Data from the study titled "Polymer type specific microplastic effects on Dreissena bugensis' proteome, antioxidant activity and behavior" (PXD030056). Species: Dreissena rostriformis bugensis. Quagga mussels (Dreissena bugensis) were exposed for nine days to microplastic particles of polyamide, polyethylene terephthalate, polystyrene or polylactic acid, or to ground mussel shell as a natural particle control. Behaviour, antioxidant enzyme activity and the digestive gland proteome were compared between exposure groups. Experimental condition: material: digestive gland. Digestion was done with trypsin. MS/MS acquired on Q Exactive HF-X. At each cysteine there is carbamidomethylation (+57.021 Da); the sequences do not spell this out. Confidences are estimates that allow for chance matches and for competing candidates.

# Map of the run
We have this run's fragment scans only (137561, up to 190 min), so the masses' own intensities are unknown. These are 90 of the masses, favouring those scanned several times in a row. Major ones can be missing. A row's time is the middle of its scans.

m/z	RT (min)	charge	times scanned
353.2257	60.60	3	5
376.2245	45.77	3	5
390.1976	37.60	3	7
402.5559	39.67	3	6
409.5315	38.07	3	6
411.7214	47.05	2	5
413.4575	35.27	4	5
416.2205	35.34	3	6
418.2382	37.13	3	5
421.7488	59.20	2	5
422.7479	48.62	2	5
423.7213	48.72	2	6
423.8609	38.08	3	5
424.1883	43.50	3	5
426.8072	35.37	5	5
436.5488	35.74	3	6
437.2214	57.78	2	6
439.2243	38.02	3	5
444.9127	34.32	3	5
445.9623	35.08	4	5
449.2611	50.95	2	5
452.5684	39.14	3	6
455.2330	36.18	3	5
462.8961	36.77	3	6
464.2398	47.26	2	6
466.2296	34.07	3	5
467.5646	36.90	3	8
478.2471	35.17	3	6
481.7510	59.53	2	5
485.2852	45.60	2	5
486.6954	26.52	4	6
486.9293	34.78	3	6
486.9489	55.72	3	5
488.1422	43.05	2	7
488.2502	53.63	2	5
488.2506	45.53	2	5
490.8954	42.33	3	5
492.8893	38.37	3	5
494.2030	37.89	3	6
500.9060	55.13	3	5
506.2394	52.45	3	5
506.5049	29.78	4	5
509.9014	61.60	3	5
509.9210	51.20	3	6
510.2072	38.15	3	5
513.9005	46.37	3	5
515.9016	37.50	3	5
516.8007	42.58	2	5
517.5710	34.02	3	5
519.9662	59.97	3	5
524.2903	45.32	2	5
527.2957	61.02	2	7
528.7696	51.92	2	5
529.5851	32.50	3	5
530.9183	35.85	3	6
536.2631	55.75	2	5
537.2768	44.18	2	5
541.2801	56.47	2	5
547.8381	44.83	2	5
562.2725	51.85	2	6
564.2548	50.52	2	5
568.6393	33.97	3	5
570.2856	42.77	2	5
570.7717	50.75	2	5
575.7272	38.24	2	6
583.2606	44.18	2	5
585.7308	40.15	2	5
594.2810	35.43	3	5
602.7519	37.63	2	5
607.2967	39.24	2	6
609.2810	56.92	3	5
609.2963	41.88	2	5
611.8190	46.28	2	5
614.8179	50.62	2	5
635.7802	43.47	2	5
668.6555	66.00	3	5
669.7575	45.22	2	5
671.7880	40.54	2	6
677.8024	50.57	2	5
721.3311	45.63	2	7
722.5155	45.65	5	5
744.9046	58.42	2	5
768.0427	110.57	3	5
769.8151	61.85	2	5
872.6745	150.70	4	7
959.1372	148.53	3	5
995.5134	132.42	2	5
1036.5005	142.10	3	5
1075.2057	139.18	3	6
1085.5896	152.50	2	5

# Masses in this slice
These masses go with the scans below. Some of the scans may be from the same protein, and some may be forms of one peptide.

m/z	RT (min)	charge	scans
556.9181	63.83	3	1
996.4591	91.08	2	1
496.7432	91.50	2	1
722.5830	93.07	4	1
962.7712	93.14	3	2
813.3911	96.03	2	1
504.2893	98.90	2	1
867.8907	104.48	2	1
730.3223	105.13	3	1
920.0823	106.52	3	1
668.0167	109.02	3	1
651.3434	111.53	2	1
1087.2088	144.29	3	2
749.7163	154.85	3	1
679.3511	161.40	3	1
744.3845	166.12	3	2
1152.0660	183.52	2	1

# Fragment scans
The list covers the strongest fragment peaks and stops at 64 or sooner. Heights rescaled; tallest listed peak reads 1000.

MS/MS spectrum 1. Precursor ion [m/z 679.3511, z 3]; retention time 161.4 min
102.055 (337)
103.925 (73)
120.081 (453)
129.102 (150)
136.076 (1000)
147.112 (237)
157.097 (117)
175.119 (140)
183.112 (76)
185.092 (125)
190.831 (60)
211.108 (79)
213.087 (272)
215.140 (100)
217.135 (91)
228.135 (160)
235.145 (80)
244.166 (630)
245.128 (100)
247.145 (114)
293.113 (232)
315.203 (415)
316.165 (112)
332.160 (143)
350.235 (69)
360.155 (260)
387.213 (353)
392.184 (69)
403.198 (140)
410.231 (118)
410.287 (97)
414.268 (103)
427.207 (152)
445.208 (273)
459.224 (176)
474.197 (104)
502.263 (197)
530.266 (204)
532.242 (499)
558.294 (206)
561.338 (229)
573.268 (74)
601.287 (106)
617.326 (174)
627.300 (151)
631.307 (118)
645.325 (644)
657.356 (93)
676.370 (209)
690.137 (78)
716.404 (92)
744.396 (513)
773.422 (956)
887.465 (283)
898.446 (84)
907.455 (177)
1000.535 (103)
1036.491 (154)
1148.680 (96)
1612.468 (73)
Proposed sequence: SPFAEIVYELNPDFVAPK (confidence 0.99)
From: Asparagine--tRNA ligase, cytoplasmic (DPMN_115453, A0A9D4QSH3, Dreissena polymorpha)
Marked peaks: Imm-E = 102.055, Imm-F = 120.081, y1-H2O = 129.102, Imm-Y = 136.076, y1 = 147.112, a2 = 157.097, b2 = 185.092, int. PD = 213.087, int. PF-CO = 217.135, int. LN = 228.135, y2 = 244.166, int. PF = 245.128, int. FV = 247.145, int. YE = 293.113, y3 = 315.203, int. PFA = 316.165, b3 = 332.160, int. PDF = 360.155, y7 2+ = 387.213, int. VYE = 392.184, b4 = 403.198, y4 = 414.268, int. PFAE = 445.208, int. PDFV = 459.224, int. NPDF = 474.197, b5 = 532.242, int. PFAEI = 558.294, y5 = 561.338, a6 = 617.326, b6 = 645.325, int. PFAEIV = 657.356, y6 = 676.370, b7 = 744.396, y7 = 773.422, y8 = 887.465, b8 = 907.455, y9 = 1000.535, b9 = 1036.491

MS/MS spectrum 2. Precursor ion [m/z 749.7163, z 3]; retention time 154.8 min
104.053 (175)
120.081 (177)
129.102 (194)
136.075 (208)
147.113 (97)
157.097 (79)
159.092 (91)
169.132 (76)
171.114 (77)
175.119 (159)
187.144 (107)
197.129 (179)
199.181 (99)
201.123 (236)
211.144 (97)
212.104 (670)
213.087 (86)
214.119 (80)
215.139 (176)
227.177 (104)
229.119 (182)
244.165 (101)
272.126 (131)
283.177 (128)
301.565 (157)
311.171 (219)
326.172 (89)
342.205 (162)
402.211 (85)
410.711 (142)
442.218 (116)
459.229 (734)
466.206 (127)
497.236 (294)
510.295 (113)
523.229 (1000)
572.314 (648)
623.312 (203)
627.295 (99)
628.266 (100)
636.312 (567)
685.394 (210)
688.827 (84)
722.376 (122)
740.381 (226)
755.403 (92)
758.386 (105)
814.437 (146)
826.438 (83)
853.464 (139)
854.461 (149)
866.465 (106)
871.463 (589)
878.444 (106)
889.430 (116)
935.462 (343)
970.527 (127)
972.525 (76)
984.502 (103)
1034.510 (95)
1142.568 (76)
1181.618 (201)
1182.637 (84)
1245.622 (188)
Proposed sequence: LTESVDLLMPNVGEIIGGSM[Oxidation]R (confidence 0.99)
From: Asparagine--tRNA ligase, cytoplasmic (DPMN_115453, A0A9D4QSH3, Dreissena polymorpha)
Marked peaks: Imm-M = 104.053, int. VG-CO = 129.102, int. VG = 157.097, int. IG = 171.114, y1 = 175.119, a2 = 187.144, b2-H2O = 197.129, int. DL-CO = 201.123, int. PN = 212.104, int. NV = 214.119, b2 = 215.139, int. DL = 229.119, int. PNV = 311.171, b3-H2O = 326.172, y4-CH4SO = 402.211, y9-H2O 2+ = 459.229, y4 = 466.206, int. PNVGE = 497.236, y5 = 523.229, y6-CH4SO = 572.314, y12 2+ = 623.312, b6-H2O = 627.295, y6 = 636.312, y7-CH4SO = 685.394, y13 2+ = 688.827, b7-H2O = 740.381, b7 = 758.386, y8-CH4SO = 814.437, b8-H2O = 853.464, b8-H2O isotope = 854.461, b8 = 871.463, y8 = 878.444, y9 = 935.462, y10-CH4SO = 970.527, b9-H2O = 984.502, y10 = 1034.510, y12-CH4SO = 1181.618, y12 = 1245.622

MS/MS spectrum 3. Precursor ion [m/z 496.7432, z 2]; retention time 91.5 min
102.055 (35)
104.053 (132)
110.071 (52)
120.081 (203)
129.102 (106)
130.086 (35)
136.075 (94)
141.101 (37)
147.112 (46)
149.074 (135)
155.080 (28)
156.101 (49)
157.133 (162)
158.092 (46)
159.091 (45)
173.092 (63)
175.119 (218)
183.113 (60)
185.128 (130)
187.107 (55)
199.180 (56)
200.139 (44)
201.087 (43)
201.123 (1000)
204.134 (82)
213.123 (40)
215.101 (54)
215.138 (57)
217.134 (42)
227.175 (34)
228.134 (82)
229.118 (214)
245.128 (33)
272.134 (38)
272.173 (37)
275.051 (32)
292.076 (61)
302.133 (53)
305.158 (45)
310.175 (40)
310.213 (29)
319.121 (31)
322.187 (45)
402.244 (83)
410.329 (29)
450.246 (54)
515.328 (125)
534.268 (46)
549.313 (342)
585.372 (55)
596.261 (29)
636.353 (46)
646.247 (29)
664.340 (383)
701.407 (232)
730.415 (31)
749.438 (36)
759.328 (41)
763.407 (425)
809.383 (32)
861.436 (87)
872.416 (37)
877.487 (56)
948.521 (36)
Proposed sequence: MCWILNR (confidence 0.99)
From: Asparagine--tRNA ligase, cytoplasmic (DPMN_115453, A0A9D4QSH3, Dreissena polymorpha)
Marked peaks: Imm-M = 104.053, y1-NH3 = 158.092, Imm-W = 159.091, y1 = 175.119, y2-NH3 = 272.134, b2 = 292.076, y3 = 402.244, y4 = 515.328, y5 = 701.407, y6 = 861.436

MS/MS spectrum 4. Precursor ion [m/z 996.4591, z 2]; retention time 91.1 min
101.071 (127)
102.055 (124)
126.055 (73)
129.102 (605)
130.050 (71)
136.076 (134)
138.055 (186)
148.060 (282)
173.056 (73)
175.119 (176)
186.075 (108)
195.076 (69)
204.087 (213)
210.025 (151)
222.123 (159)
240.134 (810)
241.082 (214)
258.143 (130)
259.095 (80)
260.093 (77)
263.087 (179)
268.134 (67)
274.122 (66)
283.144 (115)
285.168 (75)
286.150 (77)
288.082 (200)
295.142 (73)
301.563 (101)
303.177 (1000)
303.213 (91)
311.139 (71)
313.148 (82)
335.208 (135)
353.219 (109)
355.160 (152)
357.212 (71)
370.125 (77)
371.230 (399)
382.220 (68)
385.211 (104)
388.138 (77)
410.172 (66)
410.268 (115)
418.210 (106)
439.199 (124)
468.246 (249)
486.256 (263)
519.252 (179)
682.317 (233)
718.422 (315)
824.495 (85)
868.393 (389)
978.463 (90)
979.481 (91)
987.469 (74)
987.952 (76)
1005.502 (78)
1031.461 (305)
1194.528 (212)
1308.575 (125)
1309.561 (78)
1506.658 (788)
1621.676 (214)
Proposed sequence: EKIDPTNYYWYTDQR (confidence 0.99)
From: Asparagine--tRNA ligase, cytoplasmic (DPMN_115453, A0A9D4QSH3, Dreissena polymorpha)
Marked peaks: Imm-Q = 101.071, a1 = 102.055, Imm-Y = 136.076, y1 = 175.119, b2-H2O = 240.134, b2 = 258.143, y2-H2O = 285.168, y2-NH3 = 286.150, y2 = 303.177, b3-H2O = 353.219, int. KID = 357.212, b3 = 371.230, y3 = 418.210, b4-H2O = 468.246, b4 = 486.256, y4 = 519.252, y5 = 682.317, y6 = 868.393, parent-H2O 2+ = 987.469, parent-NH3 2+ = 987.952, y7 = 1031.461, y8 = 1194.528, y9 = 1308.575, y11 = 1506.658, y12 = 1621.676

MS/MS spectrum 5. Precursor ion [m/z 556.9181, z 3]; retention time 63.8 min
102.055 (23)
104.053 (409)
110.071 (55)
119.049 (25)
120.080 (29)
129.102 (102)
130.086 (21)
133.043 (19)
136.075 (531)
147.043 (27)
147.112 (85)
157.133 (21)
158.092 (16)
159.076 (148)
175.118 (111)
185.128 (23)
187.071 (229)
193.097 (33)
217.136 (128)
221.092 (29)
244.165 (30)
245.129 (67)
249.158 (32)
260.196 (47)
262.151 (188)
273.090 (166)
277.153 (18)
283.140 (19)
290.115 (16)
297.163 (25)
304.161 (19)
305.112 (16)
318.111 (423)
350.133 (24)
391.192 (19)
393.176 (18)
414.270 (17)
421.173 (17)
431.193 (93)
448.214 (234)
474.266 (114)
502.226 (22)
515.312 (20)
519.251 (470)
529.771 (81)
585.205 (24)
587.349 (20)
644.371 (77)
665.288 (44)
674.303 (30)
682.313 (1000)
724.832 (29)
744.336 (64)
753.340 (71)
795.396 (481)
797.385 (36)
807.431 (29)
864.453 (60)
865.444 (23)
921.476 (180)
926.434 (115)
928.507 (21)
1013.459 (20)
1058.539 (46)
Proposed sequence: YGTCEHGGYGLGLER (confidence 0.99)
From: Asparagine--tRNA ligase, cytoplasmic (DPMN_115453, A0A9D4QSH3, Dreissena polymorpha)
Marked peaks: Imm-E = 102.055, Imm-H = 110.071, Imm-C(cam) = 133.043, Imm-Y = 136.075, y1-NH3 = 158.092, y1 = 175.118, a2 = 193.097, b2 = 221.092, y2 = 304.161, y4 = 474.266, y10 2+ = 529.771, y5 = 587.349, y6 = 644.371, y12 2+ = 674.303, y13 2+ = 724.832, y14-H2O 2+ = 744.336, y14 2+ = 753.340, y7 = 807.431, y8 = 864.453, y9 = 921.476, y10 = 1058.539
Probably co-isolated: DAMLYAGESR, 2+, precursor 556.75. Ions: b2 = 187.071, y2 = 262.151, b3 = 318.111, y3 = 391.192, b4 = 431.193, y4 = 448.214, y5 = 519.251, y6 = 682.313, y7 = 795.396, y8 = 926.434

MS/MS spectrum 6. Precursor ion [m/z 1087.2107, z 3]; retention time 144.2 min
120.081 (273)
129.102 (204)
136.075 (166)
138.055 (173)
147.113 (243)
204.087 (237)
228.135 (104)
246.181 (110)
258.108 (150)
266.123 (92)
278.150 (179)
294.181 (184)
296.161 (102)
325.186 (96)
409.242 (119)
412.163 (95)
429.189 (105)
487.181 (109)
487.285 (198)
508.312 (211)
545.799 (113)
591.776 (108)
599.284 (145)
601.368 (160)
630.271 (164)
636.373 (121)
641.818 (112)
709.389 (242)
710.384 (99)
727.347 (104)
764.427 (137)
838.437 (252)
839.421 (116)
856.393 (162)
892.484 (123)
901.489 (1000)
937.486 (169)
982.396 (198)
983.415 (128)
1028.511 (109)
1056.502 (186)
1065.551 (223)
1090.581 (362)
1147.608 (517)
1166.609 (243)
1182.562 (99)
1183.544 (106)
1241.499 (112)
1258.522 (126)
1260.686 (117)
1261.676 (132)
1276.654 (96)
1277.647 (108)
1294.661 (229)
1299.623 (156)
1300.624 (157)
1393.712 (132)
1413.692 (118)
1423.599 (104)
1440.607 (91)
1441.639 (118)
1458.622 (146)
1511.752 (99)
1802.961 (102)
Proposed sequence: EHYFANGYFEVTPPTLVQTQVEGGSTLFK (confidence 0.90)
From: Asparagine--tRNA ligase, cytoplasmic (DPMN_115453, A0A9D4QSH3, Dreissena polymorpha)
Marked peaks: Imm-F = 120.081, y1-H2O = 129.102, Imm-Y = 136.075, y1 = 147.113, int. VQ = 228.135, int. TPP-H2O = 278.150, y2 = 294.181, int. TPP = 296.161, int. PPTL = 409.242, b3-H2O = 412.163, y4 = 508.312, b5-H2O = 630.271, int. PPTLVQ = 636.373, y7 = 709.389, y8 = 838.437, y17-H2O 2+ = 892.484, y17 2+ = 901.489, y9 = 937.486, b8 = 982.396, y10 = 1065.551, y11 = 1166.609, b10-NH3 = 1241.499, b10 = 1258.522, y12-H2O = 1276.654, y12-NH3 = 1277.647, y12 = 1294.661, y13 = 1393.712, b12-H2O = 1440.607, b12 = 1458.622
Probably co-isolated: DRNNVQESLGSVLVDAGNELGPGTAYGNALVK, 3+, precursor 1086.54. Ions: y2 = 246.181, y6 = 601.368, b6 = 727.347, y7 = 764.427, b7 = 856.393, b9 = 1056.502, y11 = 1090.581, y12 = 1147.608, y13 = 1260.686, b12 = 1299.623

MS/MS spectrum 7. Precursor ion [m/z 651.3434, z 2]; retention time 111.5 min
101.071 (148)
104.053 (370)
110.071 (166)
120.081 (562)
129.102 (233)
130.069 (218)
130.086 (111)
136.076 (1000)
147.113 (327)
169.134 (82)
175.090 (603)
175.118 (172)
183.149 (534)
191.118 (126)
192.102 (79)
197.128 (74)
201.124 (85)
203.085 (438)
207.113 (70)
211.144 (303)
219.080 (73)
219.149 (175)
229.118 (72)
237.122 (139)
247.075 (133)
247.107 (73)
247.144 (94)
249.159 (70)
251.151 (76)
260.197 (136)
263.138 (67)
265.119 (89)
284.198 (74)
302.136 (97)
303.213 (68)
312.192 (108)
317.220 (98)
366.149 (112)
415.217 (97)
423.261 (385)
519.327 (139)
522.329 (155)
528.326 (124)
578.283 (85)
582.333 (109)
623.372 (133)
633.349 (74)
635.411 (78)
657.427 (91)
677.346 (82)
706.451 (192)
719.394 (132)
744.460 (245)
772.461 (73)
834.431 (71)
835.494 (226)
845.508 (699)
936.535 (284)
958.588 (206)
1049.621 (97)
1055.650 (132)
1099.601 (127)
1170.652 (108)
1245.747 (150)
Proposed sequence: MAYTEALVYLK (confidence 0.99)
From: Asparagine--tRNA ligase, cytoplasmic (DPMN_115453, A0A9D4QSH3, Dreissena polymorpha)
Marked peaks: Imm-M = 104.053, y1-H2O = 129.102, y1-NH3 = 130.086, Imm-Y = 136.076, y1 = 147.113, a2 = 175.090, b2 = 203.085, y2 = 260.197, int. ALV = 284.198, int. TEA = 302.136, b3 = 366.149, int. TEAL = 415.217, y3 = 423.261, y4 = 522.329, y5 = 635.411, y6 = 706.451, y7 = 835.494, y8 = 936.535, y9 = 1099.601, y10 = 1170.652

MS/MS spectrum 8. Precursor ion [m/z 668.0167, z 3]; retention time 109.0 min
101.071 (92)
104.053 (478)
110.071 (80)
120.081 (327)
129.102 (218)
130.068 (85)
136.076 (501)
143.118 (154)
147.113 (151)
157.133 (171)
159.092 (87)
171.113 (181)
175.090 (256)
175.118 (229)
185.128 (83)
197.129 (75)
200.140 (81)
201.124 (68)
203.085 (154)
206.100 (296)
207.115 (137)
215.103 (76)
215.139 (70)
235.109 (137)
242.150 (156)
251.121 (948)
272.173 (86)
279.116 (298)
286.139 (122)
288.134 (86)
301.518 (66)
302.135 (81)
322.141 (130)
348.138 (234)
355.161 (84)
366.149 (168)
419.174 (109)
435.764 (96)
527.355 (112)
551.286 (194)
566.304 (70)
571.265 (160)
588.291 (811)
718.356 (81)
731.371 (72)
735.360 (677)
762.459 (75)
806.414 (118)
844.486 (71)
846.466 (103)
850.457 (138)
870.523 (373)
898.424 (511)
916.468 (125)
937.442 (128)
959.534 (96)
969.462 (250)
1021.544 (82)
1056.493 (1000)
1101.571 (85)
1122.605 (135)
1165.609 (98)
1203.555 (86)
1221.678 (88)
Proposed sequence: MAYTEALVYLKENNITK at M+1 (confidence 0.90)
From: Asparagine--tRNA ligase, cytoplasmic (DPMN_115453, A0A9D4QSH3, Dreissena polymorpha)
Marked peaks: Imm-M = 104.053, y1-H2O = 129.102, Imm-Y = 136.076, y1 = 147.113, a2 = 175.090, b2 = 203.085, b3-H2O = 348.138, b3 = 366.149, y7 = 846.466, y8 = 959.534, y9 = 1122.605, y10 = 1221.678

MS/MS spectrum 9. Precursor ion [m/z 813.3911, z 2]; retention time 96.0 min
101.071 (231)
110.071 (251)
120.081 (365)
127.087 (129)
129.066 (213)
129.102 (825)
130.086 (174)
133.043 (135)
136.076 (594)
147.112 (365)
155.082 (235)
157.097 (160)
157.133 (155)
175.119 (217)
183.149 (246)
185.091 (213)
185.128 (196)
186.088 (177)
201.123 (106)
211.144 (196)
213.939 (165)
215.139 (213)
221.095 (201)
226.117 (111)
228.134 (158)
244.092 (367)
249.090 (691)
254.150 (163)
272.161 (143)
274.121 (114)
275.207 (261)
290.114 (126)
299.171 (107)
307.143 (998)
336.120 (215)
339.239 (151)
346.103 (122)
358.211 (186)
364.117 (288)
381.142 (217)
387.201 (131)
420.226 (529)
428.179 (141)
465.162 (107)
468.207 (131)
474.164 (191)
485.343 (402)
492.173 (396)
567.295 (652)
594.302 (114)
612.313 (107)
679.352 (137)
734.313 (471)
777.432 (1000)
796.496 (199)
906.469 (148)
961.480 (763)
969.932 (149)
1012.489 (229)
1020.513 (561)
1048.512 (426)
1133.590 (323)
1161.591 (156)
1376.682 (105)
Proposed sequence: M[Oxidation]TDQINEPIFLCK at M+1 (confidence 0.99)
From: Asparagine--tRNA ligase, cytoplasmic (DPMN_115453, A0A9D4QSH3, Dreissena polymorpha)
Marked peaks: Imm-Q = 101.071, Imm-F = 120.081, y1-H2O = 129.102, y1-NH3 = 130.086, Imm-C(cam) = 133.043, y1 = 147.112, int. PI-CO = 183.149, b2-CH4SO = 185.091, int. PI = 211.144, a2 = 221.095, int. IN = 228.134, int. DQ = 244.092, b2 = 249.090, int. LC = 274.121, y2-NH3 = 290.114, y2 = 307.143, a3 = 336.120, b3-H2O = 346.103, int. PIF = 358.211, b3 = 364.117, y3 = 420.226, b4-CH4SO = 428.179, b4-H2O = 474.164, b4 = 492.173, y4 = 567.295, y6 = 777.432, y7 = 906.469, y8 = 1020.513, y9 = 1133.590, y11 = 1376.682

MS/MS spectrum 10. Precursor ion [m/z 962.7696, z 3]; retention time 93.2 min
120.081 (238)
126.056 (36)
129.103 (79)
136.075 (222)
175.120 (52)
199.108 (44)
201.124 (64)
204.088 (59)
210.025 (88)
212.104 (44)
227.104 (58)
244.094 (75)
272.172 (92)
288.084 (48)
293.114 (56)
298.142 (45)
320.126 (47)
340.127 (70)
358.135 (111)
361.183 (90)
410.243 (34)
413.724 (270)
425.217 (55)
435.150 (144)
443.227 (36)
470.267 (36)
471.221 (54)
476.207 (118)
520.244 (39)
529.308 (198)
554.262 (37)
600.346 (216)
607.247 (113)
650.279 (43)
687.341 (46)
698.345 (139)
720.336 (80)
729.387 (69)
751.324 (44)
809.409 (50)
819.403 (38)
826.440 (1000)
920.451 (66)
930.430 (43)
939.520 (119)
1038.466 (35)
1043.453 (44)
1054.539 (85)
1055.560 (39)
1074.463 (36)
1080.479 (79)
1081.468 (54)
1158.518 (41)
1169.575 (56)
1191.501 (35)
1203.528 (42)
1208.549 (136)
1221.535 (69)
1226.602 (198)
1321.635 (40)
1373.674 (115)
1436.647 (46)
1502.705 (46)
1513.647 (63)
Proposed sequence: ENNITKDDGSFYEFGDDIPEAPERK (confidence 0.99)
From: Asparagine--tRNA ligase, cytoplasmic (DPMN_115453, A0A9D4QSH3, Dreissena polymorpha)
Marked peaks: Imm-F = 120.081, y1-H2O = 129.103, Imm-Y = 136.075, int. PE-CO = 199.108, int. PE = 227.104, b2 = 244.094, int. DDG = 288.084, int. YE = 293.114, int. PEA = 298.142, int. FGD = 320.126, b3-H2O = 340.127, b3 = 358.135, y7 2+ = 413.724, int. FGDD = 435.150, a4 = 443.227, y8 2+ = 470.267, b4 = 471.221, y4 = 529.308, b5-H2O = 554.262, y5 = 600.346, y12 2+ = 687.341, y6 = 729.387, y7-NH3 = 809.409, y7 = 826.440, b8 = 930.430, y8 = 939.520, y9 = 1054.539, b10 = 1074.463, y10 = 1169.575, b11-H2O = 1203.528, y21 2+ = 1208.549, b11 = 1221.535, y11 = 1226.602, y12 = 1373.674, y13 = 1502.705, b13 = 1513.647

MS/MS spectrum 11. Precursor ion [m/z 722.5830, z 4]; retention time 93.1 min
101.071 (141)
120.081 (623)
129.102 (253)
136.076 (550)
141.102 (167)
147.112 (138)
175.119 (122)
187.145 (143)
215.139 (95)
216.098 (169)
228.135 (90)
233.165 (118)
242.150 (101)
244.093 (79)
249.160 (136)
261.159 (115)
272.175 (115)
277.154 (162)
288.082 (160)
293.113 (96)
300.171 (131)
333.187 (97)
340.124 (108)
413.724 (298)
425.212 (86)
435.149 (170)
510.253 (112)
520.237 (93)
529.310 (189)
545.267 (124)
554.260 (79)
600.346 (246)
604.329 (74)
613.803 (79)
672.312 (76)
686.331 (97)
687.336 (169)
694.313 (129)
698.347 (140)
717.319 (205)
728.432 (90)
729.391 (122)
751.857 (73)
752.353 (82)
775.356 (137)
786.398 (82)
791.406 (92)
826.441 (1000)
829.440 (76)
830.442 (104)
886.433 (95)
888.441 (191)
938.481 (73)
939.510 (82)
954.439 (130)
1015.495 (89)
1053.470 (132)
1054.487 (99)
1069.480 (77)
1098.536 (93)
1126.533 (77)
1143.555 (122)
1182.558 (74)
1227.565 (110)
Proposed sequence: ENNITKDDGSFYEFGDDIPEAPERK at M+1 (confidence 0.90)
From: Asparagine--tRNA ligase, cytoplasmic (DPMN_115453, A0A9D4QSH3, Dreissena polymorpha)
Marked peaks: Imm-F = 120.081, y1-H2O = 129.102, Imm-Y = 136.076, y1 = 147.112, int. IT-CO = 187.145, int. IT = 215.139, a2 = 216.098, int. NI = 228.135, b2 = 244.093, int. DDG = 288.082, int. YE = 293.113, b3-H2O = 340.124, y7 2+ = 413.724, int. FGDD = 435.149, y4 = 529.310, b5-H2O = 554.260, y5 = 600.346, y11 2+ = 613.803, y12 2+ = 687.336, y6 = 729.391, y13 2+ = 751.857, y13 2+ isotope = 752.353, y7 = 826.441

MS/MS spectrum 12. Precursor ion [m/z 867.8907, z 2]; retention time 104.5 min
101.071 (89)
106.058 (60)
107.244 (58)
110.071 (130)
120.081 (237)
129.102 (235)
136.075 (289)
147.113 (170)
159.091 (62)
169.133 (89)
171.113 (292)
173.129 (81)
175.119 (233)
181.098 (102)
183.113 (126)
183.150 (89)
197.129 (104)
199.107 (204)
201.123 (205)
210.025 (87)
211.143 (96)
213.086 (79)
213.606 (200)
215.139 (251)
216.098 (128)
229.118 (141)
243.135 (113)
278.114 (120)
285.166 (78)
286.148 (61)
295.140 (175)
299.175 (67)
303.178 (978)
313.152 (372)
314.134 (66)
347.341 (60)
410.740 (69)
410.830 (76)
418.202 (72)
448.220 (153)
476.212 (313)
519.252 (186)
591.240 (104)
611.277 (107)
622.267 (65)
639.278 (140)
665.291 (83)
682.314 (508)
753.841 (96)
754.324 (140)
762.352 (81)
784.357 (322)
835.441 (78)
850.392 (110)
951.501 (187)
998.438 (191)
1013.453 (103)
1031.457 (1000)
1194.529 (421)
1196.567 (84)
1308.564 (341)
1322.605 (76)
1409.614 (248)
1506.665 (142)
Relative to scan 4, this peptide measures about 257.14 Da lighter. The peaks in common include that scan's y2, y3, y4, y5, y7, y8, y9 and y11. Shifted by that mass: scan 4's b4 to 229.118 (b2 here).
Proposed sequence: IDPTNYYWYTDQR (confidence 0.99)
From: Asparagine--tRNA ligase, cytoplasmic (DPMN_115453, A0A9D4QSH3, Dreissena polymorpha)
Marked peaks: Imm-Q = 101.071, Imm-Y = 136.075, Imm-W = 159.091, int. PT-CO = 171.113, y1 = 175.119, int. PT-H2O = 181.098, int. PT = 199.107, a2 = 201.123, int. DP = 213.086, int. TN = 216.098, b2 = 229.118, int. NY = 278.114, y2-H2O = 285.166, y2-NH3 = 286.148, int. PTN-H2O = 295.140, y2 = 303.178, int. PTN = 313.152, int. DPT = 314.134, y3 = 418.202, int. PTNY = 476.212, y4 = 519.252, int. PTNYY = 639.278, y5-NH3 = 665.291, y5 = 682.314, y11 2+ = 753.841, y6-H2O = 850.392, y7-H2O = 1013.453, y7 = 1031.457, y8 = 1194.529, y9 = 1308.564, y10 = 1409.614, y11 = 1506.665

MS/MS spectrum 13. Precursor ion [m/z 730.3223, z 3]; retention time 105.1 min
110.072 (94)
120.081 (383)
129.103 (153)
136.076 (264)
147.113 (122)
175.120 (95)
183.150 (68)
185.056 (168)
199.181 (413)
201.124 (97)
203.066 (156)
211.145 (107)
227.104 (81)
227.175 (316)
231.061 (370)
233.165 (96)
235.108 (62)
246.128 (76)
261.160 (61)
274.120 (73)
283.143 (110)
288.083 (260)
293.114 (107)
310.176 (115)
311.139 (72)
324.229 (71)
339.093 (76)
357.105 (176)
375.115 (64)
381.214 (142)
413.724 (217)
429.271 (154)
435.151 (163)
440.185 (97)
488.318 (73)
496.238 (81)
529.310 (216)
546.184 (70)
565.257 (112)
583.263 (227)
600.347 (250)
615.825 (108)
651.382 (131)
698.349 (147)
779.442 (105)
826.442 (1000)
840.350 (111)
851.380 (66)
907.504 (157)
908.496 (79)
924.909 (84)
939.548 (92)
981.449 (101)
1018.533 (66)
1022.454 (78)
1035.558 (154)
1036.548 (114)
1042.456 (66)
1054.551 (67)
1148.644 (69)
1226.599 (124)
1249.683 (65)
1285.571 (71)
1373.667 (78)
Proposed sequence: DDGSFYEFGDDIPEAPERK at M+2 (confidence 0.99)
From: Asparagine--tRNA ligase, cytoplasmic (DPMN_115453, A0A9D4QSH3, Dreissena polymorpha)
Marked peaks: Imm-F = 120.081, y1-H2O = 129.103, Imm-Y = 136.076, y1 = 147.113, int. IP-CO = 183.150, a2 = 203.066, int. IP = 211.145, int. PE = 227.104, b2 = 231.061, int. SF = 235.108, int. FY-CO = 283.143, b3 = 288.083, int. YE = 293.114, int. FY = 311.139, b4-H2O = 357.105, b4 = 375.115, y7 2+ = 413.724, int. FGDD = 435.151, y4 = 529.310, y5 = 600.347, y7 = 826.442, y9-H2O = 1036.548, y9 = 1054.551, y11 = 1226.599, y12 = 1373.667

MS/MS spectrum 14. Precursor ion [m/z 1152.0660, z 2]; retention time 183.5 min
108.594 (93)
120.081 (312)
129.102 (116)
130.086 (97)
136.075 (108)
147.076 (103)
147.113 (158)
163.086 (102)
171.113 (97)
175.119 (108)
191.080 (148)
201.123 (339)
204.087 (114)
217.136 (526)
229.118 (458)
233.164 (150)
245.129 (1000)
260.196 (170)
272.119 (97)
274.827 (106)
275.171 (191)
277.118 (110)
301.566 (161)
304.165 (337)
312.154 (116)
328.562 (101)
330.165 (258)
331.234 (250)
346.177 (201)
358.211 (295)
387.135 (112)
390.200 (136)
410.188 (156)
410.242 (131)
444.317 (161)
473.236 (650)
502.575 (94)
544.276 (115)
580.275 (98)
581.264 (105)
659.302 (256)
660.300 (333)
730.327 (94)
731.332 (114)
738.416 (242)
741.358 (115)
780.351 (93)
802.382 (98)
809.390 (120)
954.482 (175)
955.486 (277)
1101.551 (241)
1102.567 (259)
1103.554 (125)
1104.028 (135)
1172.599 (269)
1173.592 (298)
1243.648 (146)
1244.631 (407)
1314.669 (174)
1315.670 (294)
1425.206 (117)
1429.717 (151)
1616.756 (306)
Proposed sequence: unassigned
A peptide near this m/z would explain some peaks: DLTPFIDADAAAFSEYMLALK, 2+, precursor 1151.57. Ions: y1 = 147.113, b2 = 229.118, y2 = 260.196, b3 = 330.165, y3 = 331.234, y4 = 444.317, y10 = 1172.599, y12 = 1314.669

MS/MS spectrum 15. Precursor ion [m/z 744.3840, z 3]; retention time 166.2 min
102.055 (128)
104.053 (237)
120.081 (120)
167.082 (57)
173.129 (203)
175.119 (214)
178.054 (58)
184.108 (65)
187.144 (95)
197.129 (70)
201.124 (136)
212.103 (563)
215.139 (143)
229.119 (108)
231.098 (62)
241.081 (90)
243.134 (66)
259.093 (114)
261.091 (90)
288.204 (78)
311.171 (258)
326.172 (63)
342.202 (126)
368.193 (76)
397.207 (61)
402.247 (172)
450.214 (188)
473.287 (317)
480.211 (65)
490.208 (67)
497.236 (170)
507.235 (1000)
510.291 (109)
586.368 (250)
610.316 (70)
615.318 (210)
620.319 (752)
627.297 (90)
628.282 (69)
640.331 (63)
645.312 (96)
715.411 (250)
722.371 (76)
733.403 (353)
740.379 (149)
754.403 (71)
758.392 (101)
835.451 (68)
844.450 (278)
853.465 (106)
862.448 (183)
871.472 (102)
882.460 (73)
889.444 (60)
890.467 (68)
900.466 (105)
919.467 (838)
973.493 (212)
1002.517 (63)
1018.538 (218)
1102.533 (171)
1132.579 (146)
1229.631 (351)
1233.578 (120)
Compared with scan 2, this peptide measures about 16.00 Da lighter. The peaks in common include scan 2's b2, b7, b8 and y1. Moved by the same mass: scan 2's y4 to 450.214, y5 to 507.235, y6 to 620.319, y8 to 862.448, y9 to 919.467.
Proposed sequence: LTESVDLLMPNVGEIIGGSMR (confidence 0.99)
From: Asparagine--tRNA ligase, cytoplasmic (DPMN_115453, A0A9D4QSH3, Dreissena polymorpha)
Marked peaks: Imm-E = 102.055, Imm-M = 104.053, y1 = 175.119, int. PN-CO = 184.108, a2 = 187.144, b2-H2O = 197.129, int. PN = 212.103, b2 = 215.139, int. DL = 229.119, int. TE = 231.098, int. EI = 243.134, int. PNV = 311.171, b3-H2O = 326.172, int. DLL = 342.202, int. PNVG = 368.193, y4 = 450.214, y5-NH3 = 490.208, int. PNVGE = 497.236, y5 = 507.235, int. PNVGEI = 610.316, y12 2+ = 615.318, y6 = 620.319, b6-H2O = 627.297, b6 = 645.312, y7 = 733.403, b7-H2O = 740.379, b7 = 758.392, b8-H2O = 853.465, y8 = 862.448, b8 = 871.472, y9 = 919.467, b9 = 1002.517, y10 = 1018.538, y11 = 1132.579, y12 = 1229.631
Probably co-isolated: TVEQSLLEVMEEEELANLR, 3+, precursor 744.71. Ions: b2 = 201.124, y2 = 288.204, y3 = 402.247, y4 = 473.287, y5 = 586.368, y6 = 715.411, y7 = 844.450, b8 = 900.466, y8 = 973.493, y9 = 1102.533, y10 = 1233.578

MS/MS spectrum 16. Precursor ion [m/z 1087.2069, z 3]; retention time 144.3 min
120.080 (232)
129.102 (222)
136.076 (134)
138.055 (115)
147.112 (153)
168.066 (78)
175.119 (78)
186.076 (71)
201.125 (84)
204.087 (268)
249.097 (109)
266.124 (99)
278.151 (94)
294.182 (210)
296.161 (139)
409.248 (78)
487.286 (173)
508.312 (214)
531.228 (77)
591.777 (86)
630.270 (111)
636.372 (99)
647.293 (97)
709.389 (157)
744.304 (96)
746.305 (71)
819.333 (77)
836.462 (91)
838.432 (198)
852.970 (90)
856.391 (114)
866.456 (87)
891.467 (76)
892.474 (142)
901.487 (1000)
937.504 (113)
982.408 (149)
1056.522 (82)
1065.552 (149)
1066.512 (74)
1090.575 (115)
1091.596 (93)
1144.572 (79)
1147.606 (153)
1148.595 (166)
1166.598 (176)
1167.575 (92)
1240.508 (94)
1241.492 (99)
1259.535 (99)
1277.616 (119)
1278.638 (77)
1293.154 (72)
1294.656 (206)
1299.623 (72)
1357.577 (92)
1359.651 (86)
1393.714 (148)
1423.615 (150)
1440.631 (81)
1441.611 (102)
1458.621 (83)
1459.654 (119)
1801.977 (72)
The same precursor as scan 6 and at about the same time. The peaks in common include that scan's y7, y8, y9, y10, y11, y12, y13 and y17 2+.
Proposed sequence: EHYFANGYFEVTPPTLVQTQVEGGSTLFK (confidence 0.99)
From: Asparagine--tRNA ligase, cytoplasmic (DPMN_115453, A0A9D4QSH3, Dreissena polymorpha)
Marked peaks: Imm-F = 120.080, y1-H2O = 129.102, Imm-Y = 136.076, y1 = 147.112, int. VT = 201.125, b2-H2O = 249.097, int. TPP-H2O = 278.151, y2 = 294.182, int. TPP = 296.161, y4 = 508.312, b5-H2O = 630.270, int. PPTLVQ = 636.372, y7 = 709.389, b6-H2O = 744.304, b7 = 819.333, y8 = 838.432, y16 2+ = 852.970, y17-H2O 2+ = 892.474, y17 2+ = 901.487, y9 = 937.504, b8 = 982.408, y10 = 1065.552, y11-H2O = 1148.595, y11 = 1166.598, b10-H2O = 1240.508, b10-NH3 = 1241.492, y12-NH3 = 1277.616, y12 = 1294.656, b11 = 1357.577, y13 = 1393.714, b12-H2O = 1440.631, b12-NH3 = 1441.611, b12 = 1458.621, y17 = 1801.977

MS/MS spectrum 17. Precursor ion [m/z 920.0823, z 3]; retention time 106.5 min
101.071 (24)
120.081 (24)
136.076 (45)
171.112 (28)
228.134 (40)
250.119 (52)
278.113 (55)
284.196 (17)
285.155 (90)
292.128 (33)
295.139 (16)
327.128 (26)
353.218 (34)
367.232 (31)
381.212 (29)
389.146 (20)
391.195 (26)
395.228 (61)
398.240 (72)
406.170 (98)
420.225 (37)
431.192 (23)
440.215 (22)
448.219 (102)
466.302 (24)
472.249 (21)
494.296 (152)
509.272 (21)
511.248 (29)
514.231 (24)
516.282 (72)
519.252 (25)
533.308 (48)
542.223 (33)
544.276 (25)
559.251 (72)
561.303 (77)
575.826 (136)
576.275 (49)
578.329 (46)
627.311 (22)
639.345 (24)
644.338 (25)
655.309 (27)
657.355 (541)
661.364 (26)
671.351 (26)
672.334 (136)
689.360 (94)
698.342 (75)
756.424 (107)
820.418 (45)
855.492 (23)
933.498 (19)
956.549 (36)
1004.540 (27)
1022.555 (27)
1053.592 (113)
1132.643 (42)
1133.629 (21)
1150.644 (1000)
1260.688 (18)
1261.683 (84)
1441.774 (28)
Proposed sequence: ENNITKDDGSFYEFGDDIPEAPER (confidence 0.60); NYCTTHYANAELNVELECRASSR (confidence 0.10)
Another sequence also explains some of the peaks.
From: Asparagine--tRNA ligase, cytoplasmic (DPMN_115453, A0A9D4QSH3, Dreissena polymorpha), if the peptide is right
Marked peaks, assuming the first: Imm-F = 120.081, Imm-Y = 136.076, y4 = 472.249, y6 = 698.342
Probably co-isolated: IGINYQPPTVVPGGDLAK, 2+, precursor 920.00. Ions: b2 = 171.112, b3 = 284.196, b4 = 398.240, b5 = 561.303, y7 = 657.355, b6 = 689.360, y8 = 756.424, y9 = 855.492, y11 = 1053.592, y12 = 1150.644, y14 = 1441.774

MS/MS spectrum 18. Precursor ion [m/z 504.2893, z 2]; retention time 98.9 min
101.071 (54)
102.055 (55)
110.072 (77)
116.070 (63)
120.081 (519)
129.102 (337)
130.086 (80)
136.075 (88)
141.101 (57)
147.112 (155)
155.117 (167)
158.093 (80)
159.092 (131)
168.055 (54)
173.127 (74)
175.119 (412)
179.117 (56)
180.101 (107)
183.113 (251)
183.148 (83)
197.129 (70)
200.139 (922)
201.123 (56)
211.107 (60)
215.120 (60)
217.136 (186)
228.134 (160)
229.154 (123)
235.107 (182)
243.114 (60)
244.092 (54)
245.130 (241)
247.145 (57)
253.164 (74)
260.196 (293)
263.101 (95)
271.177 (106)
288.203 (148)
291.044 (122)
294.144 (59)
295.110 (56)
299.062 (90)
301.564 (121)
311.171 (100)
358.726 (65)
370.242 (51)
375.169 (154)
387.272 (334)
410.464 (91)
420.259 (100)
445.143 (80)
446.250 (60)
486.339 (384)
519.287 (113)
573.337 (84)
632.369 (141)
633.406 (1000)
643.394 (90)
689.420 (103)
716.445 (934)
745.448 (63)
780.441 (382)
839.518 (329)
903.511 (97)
Proposed sequence: NLM[Oxidation]FVVLR (confidence 0.99)
From: Asparagine--tRNA ligase, cytoplasmic (DPMN_115453, A0A9D4QSH3, Dreissena polymorpha)
Marked peaks: Imm-F = 120.081, y1-NH3 = 158.093, y1 = 175.119, a2 = 200.139, b2-NH3 = 211.107, b2 = 228.134, int. FV = 247.145, y2-NH3 = 271.177, y2 = 288.203, int. M[Oxidation]F = 295.110, b3-CH4SO = 311.171, y3-NH3 = 370.242, b3 = 375.169, y3 = 387.272, y4 = 486.339, y5 = 633.406, y6-CH4SO = 716.445, y6 = 780.441

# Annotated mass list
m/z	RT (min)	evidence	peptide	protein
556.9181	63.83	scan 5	YGTCEHGGYGLGLER	Asparagine--tRNA ligase, cytoplasmic (A0A9D4QSH3)
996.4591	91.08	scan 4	EKIDPTNYYWYTDQR	Asparagine--tRNA ligase, cytoplasmic (A0A9D4QSH3)
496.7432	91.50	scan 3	MCWILNR	Asparagine--tRNA ligase, cytoplasmic (A0A9D4QSH3)
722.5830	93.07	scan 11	ENNITKDDGSFYEFGDDIPEAPERK at M+1	Asparagine--tRNA ligase, cytoplasmic (A0A9D4QSH3)
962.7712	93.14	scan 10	ENNITKDDGSFYEFGDDIPEAPERK	Asparagine--tRNA ligase, cytoplasmic (A0A9D4QSH3)
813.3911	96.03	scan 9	M[Oxidation]TDQINEPIFLCK at M+1	Asparagine--tRNA ligase, cytoplasmic (A0A9D4QSH3)
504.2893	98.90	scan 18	NLM[Oxidation]FVVLR	Asparagine--tRNA ligase, cytoplasmic (A0A9D4QSH3)
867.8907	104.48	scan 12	IDPTNYYWYTDQR	Asparagine--tRNA ligase, cytoplasmic (A0A9D4QSH3)
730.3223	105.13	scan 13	DDGSFYEFGDDIPEAPERK at M+2	Asparagine--tRNA ligase, cytoplasmic (A0A9D4QSH3)
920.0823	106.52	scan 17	ENNITKDDGSFYEFGDDIPEAPER (uncertain)	Asparagine--tRNA ligase, cytoplasmic (A0A9D4QSH3), if the peptide is right
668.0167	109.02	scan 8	MAYTEALVYLKENNITK at M+1	Asparagine--tRNA ligase, cytoplasmic (A0A9D4QSH3)
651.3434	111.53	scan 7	MAYTEALVYLK	Asparagine--tRNA ligase, cytoplasmic (A0A9D4QSH3)
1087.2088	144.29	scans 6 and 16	EHYFANGYFEVTPPTLVQTQVEGGSTLFK	Asparagine--tRNA ligase, cytoplasmic (A0A9D4QSH3)
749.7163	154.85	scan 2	LTESVDLLMPNVGEIIGGSM[Oxidation]R	Asparagine--tRNA ligase, cytoplasmic (A0A9D4QSH3)
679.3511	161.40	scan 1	SPFAEIVYELNPDFVAPK	Asparagine--tRNA ligase, cytoplasmic (A0A9D4QSH3)
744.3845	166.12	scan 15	LTESVDLLMPNVGEIIGGSMR	Asparagine--tRNA ligase, cytoplasmic (A0A9D4QSH3)
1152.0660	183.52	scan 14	no label	-

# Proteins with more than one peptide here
- Scans 1, 2, 3, 4, 5, 6, 7, 8, 9, 10, 11, 12, 13, 15, 16 and 18: 13 peptides of Asparagine--tRNA ligase, cytoplasmic (DPMN_115453, A0A9D4QSH3, Dreissena polymorpha). These scans cover residues 152-159, 267-295, 377-394, 400-448, 467-487, 501-515, 517-531 and 533-539 of its 557 residues. Scan 17 may belong here too.